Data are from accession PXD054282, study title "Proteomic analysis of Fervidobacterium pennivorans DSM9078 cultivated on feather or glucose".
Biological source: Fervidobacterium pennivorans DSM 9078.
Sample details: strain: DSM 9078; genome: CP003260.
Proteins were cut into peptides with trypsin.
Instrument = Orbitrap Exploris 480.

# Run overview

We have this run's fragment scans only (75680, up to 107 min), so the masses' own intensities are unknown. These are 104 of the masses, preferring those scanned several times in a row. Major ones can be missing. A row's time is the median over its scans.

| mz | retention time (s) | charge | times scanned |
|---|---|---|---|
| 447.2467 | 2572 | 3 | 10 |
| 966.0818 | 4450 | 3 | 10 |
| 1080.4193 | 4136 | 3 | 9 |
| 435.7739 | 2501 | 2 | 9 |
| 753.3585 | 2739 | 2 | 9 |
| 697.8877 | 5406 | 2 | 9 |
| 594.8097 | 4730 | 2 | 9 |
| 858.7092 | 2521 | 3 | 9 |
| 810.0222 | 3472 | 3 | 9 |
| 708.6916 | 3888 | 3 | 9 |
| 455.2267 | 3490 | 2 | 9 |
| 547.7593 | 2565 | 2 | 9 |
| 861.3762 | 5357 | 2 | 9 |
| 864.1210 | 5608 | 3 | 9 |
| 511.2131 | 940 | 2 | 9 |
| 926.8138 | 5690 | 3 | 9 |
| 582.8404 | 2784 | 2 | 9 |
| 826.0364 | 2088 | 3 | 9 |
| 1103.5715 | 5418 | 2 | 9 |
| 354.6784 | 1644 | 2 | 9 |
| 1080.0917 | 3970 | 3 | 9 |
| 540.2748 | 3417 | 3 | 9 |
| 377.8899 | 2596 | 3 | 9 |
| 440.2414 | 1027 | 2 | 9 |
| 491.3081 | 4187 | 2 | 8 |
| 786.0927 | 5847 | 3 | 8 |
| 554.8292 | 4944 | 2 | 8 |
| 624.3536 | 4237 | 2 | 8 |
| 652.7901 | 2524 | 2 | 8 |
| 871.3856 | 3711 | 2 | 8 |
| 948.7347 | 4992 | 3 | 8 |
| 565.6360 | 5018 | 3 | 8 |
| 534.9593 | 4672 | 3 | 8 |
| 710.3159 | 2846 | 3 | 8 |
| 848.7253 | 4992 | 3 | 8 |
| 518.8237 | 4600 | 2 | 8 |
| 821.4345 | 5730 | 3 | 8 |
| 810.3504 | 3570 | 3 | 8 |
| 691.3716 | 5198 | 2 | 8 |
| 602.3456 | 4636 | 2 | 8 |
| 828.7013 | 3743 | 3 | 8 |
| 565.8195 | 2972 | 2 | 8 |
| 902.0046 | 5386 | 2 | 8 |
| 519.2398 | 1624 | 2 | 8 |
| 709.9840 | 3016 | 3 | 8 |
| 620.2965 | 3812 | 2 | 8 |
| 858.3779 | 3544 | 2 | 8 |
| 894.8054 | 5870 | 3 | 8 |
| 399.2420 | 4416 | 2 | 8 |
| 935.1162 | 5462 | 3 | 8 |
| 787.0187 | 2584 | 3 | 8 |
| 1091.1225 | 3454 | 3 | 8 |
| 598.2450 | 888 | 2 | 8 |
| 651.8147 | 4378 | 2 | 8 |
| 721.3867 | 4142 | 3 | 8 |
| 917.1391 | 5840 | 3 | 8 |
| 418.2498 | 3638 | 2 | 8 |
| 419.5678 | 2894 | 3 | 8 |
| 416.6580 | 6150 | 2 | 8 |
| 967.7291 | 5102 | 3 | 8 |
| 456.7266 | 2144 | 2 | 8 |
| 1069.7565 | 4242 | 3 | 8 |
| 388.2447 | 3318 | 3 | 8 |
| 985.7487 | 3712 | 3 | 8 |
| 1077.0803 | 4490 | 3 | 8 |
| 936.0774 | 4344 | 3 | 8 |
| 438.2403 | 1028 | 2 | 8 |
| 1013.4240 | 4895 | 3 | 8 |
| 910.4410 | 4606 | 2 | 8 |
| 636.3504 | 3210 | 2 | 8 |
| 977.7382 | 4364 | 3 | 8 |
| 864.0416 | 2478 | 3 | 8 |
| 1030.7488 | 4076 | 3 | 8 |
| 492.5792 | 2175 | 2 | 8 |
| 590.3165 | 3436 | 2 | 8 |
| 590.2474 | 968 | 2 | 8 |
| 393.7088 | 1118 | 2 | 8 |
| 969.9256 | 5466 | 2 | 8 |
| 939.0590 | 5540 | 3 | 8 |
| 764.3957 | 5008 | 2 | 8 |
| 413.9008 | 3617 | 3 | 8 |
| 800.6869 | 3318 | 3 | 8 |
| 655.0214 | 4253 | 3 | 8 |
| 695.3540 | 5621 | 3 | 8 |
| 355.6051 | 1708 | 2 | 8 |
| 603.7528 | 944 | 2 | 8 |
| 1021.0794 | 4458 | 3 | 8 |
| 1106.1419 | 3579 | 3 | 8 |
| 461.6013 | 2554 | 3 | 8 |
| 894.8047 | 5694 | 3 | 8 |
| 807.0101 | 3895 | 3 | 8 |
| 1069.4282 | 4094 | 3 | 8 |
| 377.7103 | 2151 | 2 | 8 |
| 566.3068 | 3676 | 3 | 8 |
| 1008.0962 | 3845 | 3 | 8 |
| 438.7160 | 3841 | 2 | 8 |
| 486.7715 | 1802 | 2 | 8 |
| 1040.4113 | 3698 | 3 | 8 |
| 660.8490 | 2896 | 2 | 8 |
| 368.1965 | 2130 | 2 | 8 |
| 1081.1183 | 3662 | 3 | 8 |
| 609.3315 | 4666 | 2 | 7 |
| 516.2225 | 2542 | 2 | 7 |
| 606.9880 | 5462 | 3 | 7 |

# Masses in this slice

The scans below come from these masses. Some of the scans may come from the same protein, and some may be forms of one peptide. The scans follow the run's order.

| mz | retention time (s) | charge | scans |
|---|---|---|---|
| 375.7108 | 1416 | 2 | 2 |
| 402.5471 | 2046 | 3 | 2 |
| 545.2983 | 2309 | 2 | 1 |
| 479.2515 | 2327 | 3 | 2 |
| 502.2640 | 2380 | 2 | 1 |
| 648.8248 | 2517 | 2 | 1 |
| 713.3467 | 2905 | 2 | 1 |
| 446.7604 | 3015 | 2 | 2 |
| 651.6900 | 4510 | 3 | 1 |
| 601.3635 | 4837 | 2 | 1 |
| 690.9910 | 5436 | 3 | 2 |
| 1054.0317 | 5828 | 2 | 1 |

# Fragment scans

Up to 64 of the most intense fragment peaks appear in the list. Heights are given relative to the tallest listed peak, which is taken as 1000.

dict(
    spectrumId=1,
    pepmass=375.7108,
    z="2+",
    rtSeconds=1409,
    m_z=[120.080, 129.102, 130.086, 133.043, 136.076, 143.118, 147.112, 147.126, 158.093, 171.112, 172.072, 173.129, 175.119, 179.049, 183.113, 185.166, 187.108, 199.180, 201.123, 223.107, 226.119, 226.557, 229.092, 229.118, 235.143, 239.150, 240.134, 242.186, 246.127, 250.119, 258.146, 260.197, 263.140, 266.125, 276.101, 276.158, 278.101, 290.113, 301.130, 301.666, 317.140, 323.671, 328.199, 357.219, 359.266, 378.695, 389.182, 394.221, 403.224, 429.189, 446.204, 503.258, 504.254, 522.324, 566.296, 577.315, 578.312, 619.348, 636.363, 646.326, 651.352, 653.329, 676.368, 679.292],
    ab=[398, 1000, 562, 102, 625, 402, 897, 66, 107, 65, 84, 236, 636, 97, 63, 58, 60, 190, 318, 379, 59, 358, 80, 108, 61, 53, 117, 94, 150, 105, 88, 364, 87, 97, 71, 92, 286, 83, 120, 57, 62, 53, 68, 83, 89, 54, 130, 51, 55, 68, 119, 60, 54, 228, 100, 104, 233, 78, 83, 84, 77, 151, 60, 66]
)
Leading candidate: GGNYVLK (confident, 98%)
From: UDP-N-acetylmuramoyl-tripeptide--D-alanyl-D-alanine ligase (Ferpe_0510, H9UAV5)
Peaks accounted for:
129.102,y1-H2O
130.086,y1-NH3
136.076,imm. Y
147.112,y1
229.092,b3
242.186,y2-H2O
260.197,y2
359.266,y3
522.324,y4
619.348,y5-NH3
636.363,y5
676.368,y6-NH3

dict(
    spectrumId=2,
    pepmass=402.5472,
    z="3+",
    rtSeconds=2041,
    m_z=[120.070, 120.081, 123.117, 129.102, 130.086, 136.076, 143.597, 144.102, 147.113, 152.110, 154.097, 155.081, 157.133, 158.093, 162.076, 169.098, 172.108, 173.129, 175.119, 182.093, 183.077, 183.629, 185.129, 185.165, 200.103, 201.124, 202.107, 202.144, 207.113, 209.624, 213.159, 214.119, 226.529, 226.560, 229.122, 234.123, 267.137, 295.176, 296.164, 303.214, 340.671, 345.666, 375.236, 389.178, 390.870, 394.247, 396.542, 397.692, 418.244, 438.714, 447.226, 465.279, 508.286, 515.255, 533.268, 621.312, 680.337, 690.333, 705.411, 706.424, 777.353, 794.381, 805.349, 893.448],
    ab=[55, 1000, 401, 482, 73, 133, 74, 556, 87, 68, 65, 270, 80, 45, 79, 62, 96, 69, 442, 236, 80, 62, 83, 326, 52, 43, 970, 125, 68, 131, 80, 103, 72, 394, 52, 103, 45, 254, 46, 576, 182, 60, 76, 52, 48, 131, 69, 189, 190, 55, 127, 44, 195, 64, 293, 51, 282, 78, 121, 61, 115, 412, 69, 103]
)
Leading candidate: QALVNFDDKR (confident, 99%)
From: UDP-N-acetylmuramoyl-tripeptide--D-alanyl-D-alanine ligase (Ferpe_0510, H9UAV5)
Peaks accounted for:
120.081,imm. F
143.597,y2-NH3++
152.110,y2++
157.133,internal-AL-CO
158.093,y1-NH3
172.108,a2
175.119,y1
182.093,b2-H2O
183.077,b2-NH3
185.129,internal-AL
185.165,internal-LV-CO
200.103,b2
209.624,y3++
213.159,internal-LV
214.119,internal-VN
267.137,y4++
295.176,b3-H2O
296.164,b3-NH3
303.214,y2
340.671,y5++
389.178,y6-NH3++
394.247,b4-H2O
396.542,parent-H2O+++
397.692,y6++
418.244,y3
438.714,y7-NH3++
447.226,y7++
508.286,b5-H2O
515.255,y4-H2O
533.268,y4
680.337,y5
777.353,y6-NH3
794.381,y6
893.448,y7

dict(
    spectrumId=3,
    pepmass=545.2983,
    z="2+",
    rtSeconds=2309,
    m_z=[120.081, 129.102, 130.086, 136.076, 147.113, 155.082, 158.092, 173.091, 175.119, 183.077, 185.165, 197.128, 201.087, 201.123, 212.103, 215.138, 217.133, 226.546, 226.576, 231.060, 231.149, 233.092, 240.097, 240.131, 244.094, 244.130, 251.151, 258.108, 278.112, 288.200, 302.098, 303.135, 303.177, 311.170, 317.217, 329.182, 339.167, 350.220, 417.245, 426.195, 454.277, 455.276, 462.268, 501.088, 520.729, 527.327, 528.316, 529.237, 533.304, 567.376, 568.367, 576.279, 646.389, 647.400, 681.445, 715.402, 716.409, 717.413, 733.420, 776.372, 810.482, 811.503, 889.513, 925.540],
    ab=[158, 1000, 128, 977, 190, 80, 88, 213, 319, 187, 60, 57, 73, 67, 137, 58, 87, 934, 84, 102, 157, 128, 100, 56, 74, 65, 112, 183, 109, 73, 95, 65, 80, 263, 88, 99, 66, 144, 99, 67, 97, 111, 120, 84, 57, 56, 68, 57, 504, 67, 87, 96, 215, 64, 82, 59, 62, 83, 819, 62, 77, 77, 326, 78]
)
Leading candidate: EAGVSIATVSR (confident, 99%)
From: Transcriptional regulator (Ferpe_1842, H9UEF0)
Peaks accounted for:
158.092,y1-NH3
173.091,a2
175.119,y1
183.077,b2-H2O
201.087,b2
240.097,b3-H2O
244.130,internal-GVS
258.108,b3
339.167,b4-H2O
426.195,b5-H2O
462.268,y4
533.304,y5
646.389,y6
733.420,y7
889.513,y9

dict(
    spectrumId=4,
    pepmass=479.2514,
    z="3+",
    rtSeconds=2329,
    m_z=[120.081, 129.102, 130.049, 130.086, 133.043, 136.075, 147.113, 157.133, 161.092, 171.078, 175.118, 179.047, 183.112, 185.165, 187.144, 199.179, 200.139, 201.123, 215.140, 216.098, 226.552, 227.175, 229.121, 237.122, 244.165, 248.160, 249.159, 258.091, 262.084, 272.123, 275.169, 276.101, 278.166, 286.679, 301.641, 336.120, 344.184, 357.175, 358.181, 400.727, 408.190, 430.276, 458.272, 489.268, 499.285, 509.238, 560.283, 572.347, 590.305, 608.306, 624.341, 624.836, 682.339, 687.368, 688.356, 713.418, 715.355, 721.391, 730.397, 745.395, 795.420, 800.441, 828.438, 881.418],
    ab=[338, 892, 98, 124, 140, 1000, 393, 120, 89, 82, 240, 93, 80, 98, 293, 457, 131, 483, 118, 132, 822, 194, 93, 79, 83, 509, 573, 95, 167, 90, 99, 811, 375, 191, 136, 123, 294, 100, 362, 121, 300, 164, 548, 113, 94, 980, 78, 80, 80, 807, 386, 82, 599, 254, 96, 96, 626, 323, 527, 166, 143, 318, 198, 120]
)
Leading candidate: STRIPC[+57.0215]LVTC[+57.0215]TK (confident, 99%)
From: Electron transfer flavoprotein, beta subunit (Ferpe_1161, H9UCL7)
Peaks accounted for:
129.102,y1-H2O
130.086,y1-NH3
133.043,imm. C(cam)
147.113,y1
161.092,a2
171.078,b2-H2O
248.160,y2
278.166,b5++
358.181,b6++
408.190,y3
430.276,a4
458.272,b4
509.238,y4
608.306,y5
715.355,b6
721.391,y6
800.441,a7
828.438,b7
881.418,y7

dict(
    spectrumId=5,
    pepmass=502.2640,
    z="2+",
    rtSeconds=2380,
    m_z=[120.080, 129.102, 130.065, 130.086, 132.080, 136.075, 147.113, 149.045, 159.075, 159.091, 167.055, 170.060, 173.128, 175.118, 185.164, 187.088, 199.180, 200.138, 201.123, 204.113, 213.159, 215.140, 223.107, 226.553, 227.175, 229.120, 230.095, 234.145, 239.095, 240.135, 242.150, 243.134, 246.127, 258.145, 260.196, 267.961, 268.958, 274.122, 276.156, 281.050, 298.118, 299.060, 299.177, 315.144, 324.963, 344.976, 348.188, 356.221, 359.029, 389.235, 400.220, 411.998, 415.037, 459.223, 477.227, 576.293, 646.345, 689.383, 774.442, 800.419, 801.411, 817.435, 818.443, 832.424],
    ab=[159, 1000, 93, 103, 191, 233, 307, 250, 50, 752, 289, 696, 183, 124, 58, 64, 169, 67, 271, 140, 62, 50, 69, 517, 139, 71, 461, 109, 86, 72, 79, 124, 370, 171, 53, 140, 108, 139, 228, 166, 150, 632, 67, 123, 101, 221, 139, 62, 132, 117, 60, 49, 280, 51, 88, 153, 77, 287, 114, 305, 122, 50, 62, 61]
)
Leading candidate: WQIVENSK (confident, 99%)
From: UDP-N-acetylmuramoyl-tripeptide--D-alanyl-D-alanine ligase (Ferpe_0510, H9UAV5)
Peaks accounted for:
129.102,y1-H2O
130.086,y1-NH3
147.113,y1
159.091,imm. W
234.145,y2
298.118,b2-NH3
315.144,b2
348.188,y3
400.220,y7-H2O++
459.223,y4-H2O
477.227,y4
576.293,y5
689.383,y6
800.419,y7-NH3
817.435,y7

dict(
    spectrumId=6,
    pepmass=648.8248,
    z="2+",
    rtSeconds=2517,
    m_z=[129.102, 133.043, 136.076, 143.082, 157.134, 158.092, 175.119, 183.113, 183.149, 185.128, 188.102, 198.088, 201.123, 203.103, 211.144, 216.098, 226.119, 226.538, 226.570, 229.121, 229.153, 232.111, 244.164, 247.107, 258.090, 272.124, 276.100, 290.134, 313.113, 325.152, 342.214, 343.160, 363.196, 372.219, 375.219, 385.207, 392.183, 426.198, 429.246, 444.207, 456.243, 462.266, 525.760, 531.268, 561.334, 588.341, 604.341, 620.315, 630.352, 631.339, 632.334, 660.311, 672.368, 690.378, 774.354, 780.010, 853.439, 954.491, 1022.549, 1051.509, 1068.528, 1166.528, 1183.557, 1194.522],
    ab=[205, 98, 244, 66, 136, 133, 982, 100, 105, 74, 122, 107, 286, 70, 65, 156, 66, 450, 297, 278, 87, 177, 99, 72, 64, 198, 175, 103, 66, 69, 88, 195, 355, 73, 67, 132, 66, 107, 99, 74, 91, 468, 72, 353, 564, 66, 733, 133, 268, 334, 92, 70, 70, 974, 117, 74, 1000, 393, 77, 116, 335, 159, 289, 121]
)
Leading candidate: LDNTYEVVSTR (confident, 99%)
From: Electron transfer flavoprotein, beta subunit (Ferpe_1161, H9UCL7)
Peaks accounted for:
136.076,imm. Y
158.092,y1-NH3
175.119,y1
188.102,internal-NT-CO
198.088,internal-NT-H2O
201.123,a2
216.098,internal-NT
229.121,b2
325.152,b3-H2O
343.160,b3
363.196,y3
392.183,internal-YEV
426.198,b4-H2O
444.207,b4
462.266,y4
525.760,y9-H2O++
561.334,y5
672.368,y6-H2O
690.378,y6
853.439,y7
954.491,y8
1051.509,y9-NH3
1068.528,y9
1166.528,y10-NH3
1183.557,y10

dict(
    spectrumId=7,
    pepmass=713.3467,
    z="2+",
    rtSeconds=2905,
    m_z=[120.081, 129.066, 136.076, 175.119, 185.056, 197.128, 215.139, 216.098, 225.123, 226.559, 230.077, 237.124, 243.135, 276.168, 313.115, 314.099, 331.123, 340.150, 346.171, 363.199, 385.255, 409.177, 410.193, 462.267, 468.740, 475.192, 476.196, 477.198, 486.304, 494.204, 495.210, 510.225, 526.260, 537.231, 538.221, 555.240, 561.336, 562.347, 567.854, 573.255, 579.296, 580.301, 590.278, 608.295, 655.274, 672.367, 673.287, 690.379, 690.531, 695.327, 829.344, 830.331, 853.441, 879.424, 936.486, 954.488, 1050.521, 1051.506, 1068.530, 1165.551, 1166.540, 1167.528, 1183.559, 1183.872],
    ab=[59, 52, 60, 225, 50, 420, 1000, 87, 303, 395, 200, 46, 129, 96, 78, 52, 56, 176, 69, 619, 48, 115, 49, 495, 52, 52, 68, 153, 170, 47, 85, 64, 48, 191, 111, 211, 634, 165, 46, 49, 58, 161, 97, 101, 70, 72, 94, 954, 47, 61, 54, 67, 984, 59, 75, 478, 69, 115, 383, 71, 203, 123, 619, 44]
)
Relative to scan 6, this peptide measures about 129.04 Da heavier. Shared peaks include that scan's y3, y4, y5, y6, y7, y8, y9 and y10. Shifted by that mass: scan 6's b4 to 573.255 (b5 here).
Leading candidate: ELDNTYEVVSTR (confident, 99%)
From: Electron transfer flavoprotein, beta subunit (Ferpe_1161, H9UCL7)
Peaks accounted for:
136.076,imm. Y
175.119,y1
215.139,a2
216.098,internal-NT
225.123,b2-H2O
230.077,internal-DN
243.135,b2
276.168,y2
313.115,internal-DNT-H2O
331.123,internal-DNT
340.150,b3-H2O
346.171,y3-NH3
363.199,y3
462.267,y4
468.740,y8-H2O++
526.260,y9-NH3++
555.240,b5-H2O
561.336,y5
573.255,b5
672.367,y6-H2O
690.379,y6
853.441,y7
936.486,y8-H2O
954.488,y8
1050.521,y9-H2O
1051.506,y9-NH3
1068.530,y9
1165.551,y10-H2O
1166.540,y10-NH3
1183.559,y10

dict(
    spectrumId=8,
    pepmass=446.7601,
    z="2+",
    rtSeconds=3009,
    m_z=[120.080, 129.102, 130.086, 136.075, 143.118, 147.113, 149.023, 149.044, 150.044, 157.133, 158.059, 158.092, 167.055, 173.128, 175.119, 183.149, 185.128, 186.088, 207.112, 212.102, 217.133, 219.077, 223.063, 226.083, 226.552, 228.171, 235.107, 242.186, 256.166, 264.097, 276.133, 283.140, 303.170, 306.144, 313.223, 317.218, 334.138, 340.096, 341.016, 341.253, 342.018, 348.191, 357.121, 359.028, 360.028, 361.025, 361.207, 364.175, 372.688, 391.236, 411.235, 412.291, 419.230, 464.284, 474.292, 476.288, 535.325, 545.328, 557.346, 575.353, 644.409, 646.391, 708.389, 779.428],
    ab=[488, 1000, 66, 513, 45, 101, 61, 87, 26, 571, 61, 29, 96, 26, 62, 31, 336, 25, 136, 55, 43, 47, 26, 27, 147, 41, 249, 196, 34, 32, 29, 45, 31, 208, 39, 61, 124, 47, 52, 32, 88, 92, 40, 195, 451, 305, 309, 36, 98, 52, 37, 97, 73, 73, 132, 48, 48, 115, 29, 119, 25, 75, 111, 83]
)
Leading candidate: IAYAVDLK (confident, 99%)
From: Electron transfer flavoprotein, beta subunit (Ferpe_1161, H9UCL7)
Peaks accounted for:
129.102,y1-H2O
130.086,y1-NH3
136.075,imm. Y
147.113,y1
157.133,a2
185.128,b2
242.186,y2-H2O
306.144,internal-AYA
348.191,b3
419.230,b4
474.292,y4
545.328,y5
708.389,y6
779.428,y7

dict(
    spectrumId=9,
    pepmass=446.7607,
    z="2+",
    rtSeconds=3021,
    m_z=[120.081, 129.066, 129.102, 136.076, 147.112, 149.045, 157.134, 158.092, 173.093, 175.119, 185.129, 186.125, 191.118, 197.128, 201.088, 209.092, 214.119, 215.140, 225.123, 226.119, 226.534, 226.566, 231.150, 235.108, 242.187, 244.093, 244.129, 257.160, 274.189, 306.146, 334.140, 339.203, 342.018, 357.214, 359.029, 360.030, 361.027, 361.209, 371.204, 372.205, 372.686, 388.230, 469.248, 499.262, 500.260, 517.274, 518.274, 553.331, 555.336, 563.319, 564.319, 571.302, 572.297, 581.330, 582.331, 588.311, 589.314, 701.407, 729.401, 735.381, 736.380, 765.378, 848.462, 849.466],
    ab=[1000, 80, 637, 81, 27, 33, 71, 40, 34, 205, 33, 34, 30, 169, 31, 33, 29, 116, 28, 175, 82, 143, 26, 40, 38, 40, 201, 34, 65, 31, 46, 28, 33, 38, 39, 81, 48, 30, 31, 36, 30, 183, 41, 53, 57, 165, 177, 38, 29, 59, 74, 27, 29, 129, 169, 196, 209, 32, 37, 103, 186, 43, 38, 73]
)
Leading candidate: no reliable match

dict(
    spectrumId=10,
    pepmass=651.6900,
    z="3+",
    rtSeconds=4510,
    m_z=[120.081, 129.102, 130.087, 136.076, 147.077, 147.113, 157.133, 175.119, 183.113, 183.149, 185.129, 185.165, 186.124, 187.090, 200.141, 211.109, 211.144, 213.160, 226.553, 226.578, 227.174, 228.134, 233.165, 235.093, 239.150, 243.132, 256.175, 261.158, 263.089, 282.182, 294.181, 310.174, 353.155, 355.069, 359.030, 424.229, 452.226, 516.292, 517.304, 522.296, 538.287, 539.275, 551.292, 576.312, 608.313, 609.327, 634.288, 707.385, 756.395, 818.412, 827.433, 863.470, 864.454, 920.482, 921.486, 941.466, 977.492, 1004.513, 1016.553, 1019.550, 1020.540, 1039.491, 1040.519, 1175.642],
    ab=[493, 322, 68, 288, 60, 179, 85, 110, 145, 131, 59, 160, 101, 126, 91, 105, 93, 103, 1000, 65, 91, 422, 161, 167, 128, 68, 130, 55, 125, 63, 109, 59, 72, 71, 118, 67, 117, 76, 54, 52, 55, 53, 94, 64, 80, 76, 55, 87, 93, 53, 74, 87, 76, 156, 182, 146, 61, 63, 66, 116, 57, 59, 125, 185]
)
Leading candidate: LNVGSAHVGVVGNVENIFK (fairly confident, 90%)
From: UDP-N-acetylmuramoyl-tripeptide--D-alanyl-D-alanine ligase (Ferpe_0510, H9UAV5)
Peaks accounted for:
120.081,imm. F
129.102,y1-H2O
130.087,y1-NH3
147.113,y1
200.141,a2
211.109,b2-NH3
228.134,b2
261.158,y4++
294.181,y2
310.174,b3-NH3
353.155,internal-GSAH
818.412,b9-NH3
920.482,y8
921.486,y8 M+1
1016.553,b11-NH3
1019.550,y9
1175.642,y11

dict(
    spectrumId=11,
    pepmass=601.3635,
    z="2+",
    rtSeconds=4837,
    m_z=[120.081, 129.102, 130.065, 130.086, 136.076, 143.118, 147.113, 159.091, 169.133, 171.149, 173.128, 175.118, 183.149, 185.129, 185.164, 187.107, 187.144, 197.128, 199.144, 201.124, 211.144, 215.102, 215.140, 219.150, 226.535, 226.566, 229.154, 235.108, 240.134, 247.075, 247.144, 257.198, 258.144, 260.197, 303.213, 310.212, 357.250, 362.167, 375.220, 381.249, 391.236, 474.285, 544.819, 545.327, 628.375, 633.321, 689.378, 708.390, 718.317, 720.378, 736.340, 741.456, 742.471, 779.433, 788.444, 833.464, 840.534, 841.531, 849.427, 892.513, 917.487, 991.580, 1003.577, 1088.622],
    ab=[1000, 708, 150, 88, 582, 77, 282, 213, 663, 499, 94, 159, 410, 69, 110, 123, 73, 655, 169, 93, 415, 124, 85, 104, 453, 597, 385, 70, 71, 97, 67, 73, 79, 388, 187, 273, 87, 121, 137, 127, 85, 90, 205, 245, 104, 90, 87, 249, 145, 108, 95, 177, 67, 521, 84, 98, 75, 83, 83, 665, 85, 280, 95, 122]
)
Relative to scan 8, the neutral mass is about 309.21 Da heavier. The peaks in common include scan 8's y1, y4, y5, y6 and y7.
Leading candidate: IPVIAYAVDLK (confident, 99%)
From: Electron transfer flavoprotein, beta subunit (Ferpe_1161, H9UCL7)
Peaks accounted for:
129.102,y1-H2O
130.086,y1-NH3
136.076,imm. Y
147.113,y1
183.149,a2
211.144,b2
260.197,y2
310.212,b3
375.220,y3
381.249,internal-PVIA
474.285,y4
544.819,y10++
545.327,y5
708.390,y6
779.433,y7
892.513,y8
991.580,y9
1088.622,y10

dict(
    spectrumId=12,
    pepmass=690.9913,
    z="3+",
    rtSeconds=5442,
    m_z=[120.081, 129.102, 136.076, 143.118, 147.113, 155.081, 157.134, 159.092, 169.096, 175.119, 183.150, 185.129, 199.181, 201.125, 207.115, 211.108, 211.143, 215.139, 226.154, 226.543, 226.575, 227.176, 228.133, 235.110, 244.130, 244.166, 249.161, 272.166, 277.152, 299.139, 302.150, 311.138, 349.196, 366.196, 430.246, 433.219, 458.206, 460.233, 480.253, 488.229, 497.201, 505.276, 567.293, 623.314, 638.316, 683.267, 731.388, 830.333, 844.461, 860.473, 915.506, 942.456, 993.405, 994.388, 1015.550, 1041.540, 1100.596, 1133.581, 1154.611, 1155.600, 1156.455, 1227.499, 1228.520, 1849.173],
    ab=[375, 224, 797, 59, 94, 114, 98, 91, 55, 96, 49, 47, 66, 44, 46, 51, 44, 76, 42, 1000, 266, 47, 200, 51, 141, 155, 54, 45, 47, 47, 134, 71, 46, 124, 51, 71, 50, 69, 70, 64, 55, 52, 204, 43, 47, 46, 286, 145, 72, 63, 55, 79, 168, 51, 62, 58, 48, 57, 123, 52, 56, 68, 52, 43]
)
Leading candidate: ETHEGEFYYALPGFWPK (confident, 99%)
From: UDP-N-acetylmuramoyl-tripeptide--D-alanyl-D-alanine ligase (Ferpe_0510, H9UAV5)
Peaks accounted for:
120.081,imm. F
129.102,y1-H2O
136.076,imm. Y
147.113,y1
159.092,imm. W
207.115,y3-NH3++
226.154,y2-H2O
244.166,y2
302.150,internal-PGF
366.196,y6++
430.246,y3
488.229,internal-PGFW
497.201,b4
683.267,b6
731.388,y6
830.333,b7
844.461,y7
915.506,y8
993.405,b8
1156.455,b9
1227.499,b10

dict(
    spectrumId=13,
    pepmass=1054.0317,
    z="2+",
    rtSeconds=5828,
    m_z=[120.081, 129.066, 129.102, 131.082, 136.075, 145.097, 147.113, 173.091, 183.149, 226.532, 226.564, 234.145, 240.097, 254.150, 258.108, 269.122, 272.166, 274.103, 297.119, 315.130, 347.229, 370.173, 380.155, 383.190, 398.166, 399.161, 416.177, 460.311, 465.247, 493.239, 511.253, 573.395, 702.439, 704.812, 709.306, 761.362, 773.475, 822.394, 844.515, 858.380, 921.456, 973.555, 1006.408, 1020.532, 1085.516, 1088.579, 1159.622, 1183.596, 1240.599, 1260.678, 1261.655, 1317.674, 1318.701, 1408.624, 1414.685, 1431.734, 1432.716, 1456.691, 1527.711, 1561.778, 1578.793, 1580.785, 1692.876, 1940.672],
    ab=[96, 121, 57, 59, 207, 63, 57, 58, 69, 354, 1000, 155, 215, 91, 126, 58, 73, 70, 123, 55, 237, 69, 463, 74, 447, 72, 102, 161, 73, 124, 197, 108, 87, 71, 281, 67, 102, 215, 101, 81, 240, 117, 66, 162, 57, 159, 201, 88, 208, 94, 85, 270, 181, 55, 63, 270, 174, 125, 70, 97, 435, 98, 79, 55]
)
Leading candidate: EQGTIFNGTADEAAELILSK (confident, 99%)
From: Electron transfer flavoprotein, beta subunit (Ferpe_1161, H9UCL7)
Peaks accounted for:
120.081,imm. F
129.102,y1-H2O
147.113,y1
234.145,y2
240.097,b2-H2O
258.108,b2
297.119,b3-H2O
315.130,b3
347.229,y3
398.166,b4-H2O
416.177,b4
460.311,y4
511.253,b5-H2O
573.395,y5
702.439,y6
773.475,y7
844.515,y8
973.555,y9
1088.579,y10
1159.622,y11
1260.678,y12
1317.674,y13
1431.734,y14
1561.778,y15-NH3
1578.793,y15
Likely also present: TAYGEVFVHEM[+15.9949]QLLASEGYVVIYC[+57.0215]NPR, charge 3, m/z 1054.51; its peaks: b2 173.091, y5 709.306, y6 822.394, y7 921.456, y8 1020.532, y9 1183.596, b12 1408.624, y12 1456.691

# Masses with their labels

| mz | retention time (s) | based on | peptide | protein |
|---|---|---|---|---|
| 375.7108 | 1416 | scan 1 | GGNYVLK | UDP-N-acetylmuramoyl-tripeptide--D-alanyl-D-alanine ligase (H9UAV5) |
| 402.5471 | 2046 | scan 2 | QALVNFDDKR | UDP-N-acetylmuramoyl-tripeptide--D-alanyl-D-alanine ligase (H9UAV5) |
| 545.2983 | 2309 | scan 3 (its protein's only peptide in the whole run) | EAGVSIATVSR | Transcriptional regulator (H9UEF0) (rests on one peptide) |
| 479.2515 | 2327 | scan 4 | STRIPC[+57.0215]LVTC[+57.0215]TK | Electron transfer flavoprotein, beta subunit (H9UCL7) |
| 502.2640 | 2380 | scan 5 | WQIVENSK | UDP-N-acetylmuramoyl-tripeptide--D-alanyl-D-alanine ligase (H9UAV5) |
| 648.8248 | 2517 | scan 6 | LDNTYEVVSTR | Electron transfer flavoprotein, beta subunit (H9UCL7) |
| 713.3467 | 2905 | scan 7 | ELDNTYEVVSTR | Electron transfer flavoprotein, beta subunit (H9UCL7) |
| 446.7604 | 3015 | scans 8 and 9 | IAYAVDLK | Electron transfer flavoprotein, beta subunit (H9UCL7) |
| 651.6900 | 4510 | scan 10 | LNVGSAHVGVVGNVENIFK | UDP-N-acetylmuramoyl-tripeptide--D-alanyl-D-alanine ligase (H9UAV5) |
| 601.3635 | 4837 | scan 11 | IPVIAYAVDLK | Electron transfer flavoprotein, beta subunit (H9UCL7) |
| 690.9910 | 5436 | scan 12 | ETHEGEFYYALPGFWPK | UDP-N-acetylmuramoyl-tripeptide--D-alanyl-D-alanine ligase (H9UAV5) |
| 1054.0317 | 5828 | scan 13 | EQGTIFNGTADEAAELILSK | Electron transfer flavoprotein, beta subunit (H9UCL7) |

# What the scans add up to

- Scans 1, 2, 5, 10 and 12: 5 peptides of UDP-N-acetylmuramoyl-tripeptide--D-alanyl-D-alanine ligase (Ferpe_0510, H9UAV5). These scans cover residues 170-188, 191-208, 221-227 and 241-257 of its 427 residues.
- Scans 4, 6, 7, 8, 11 and 13: 6 peptides of Electron transfer flavoprotein, beta subunit (Ferpe_1161, H9UCL7). These scans cover residues 139-149, 160-180 and 235-254 of its 264 residues.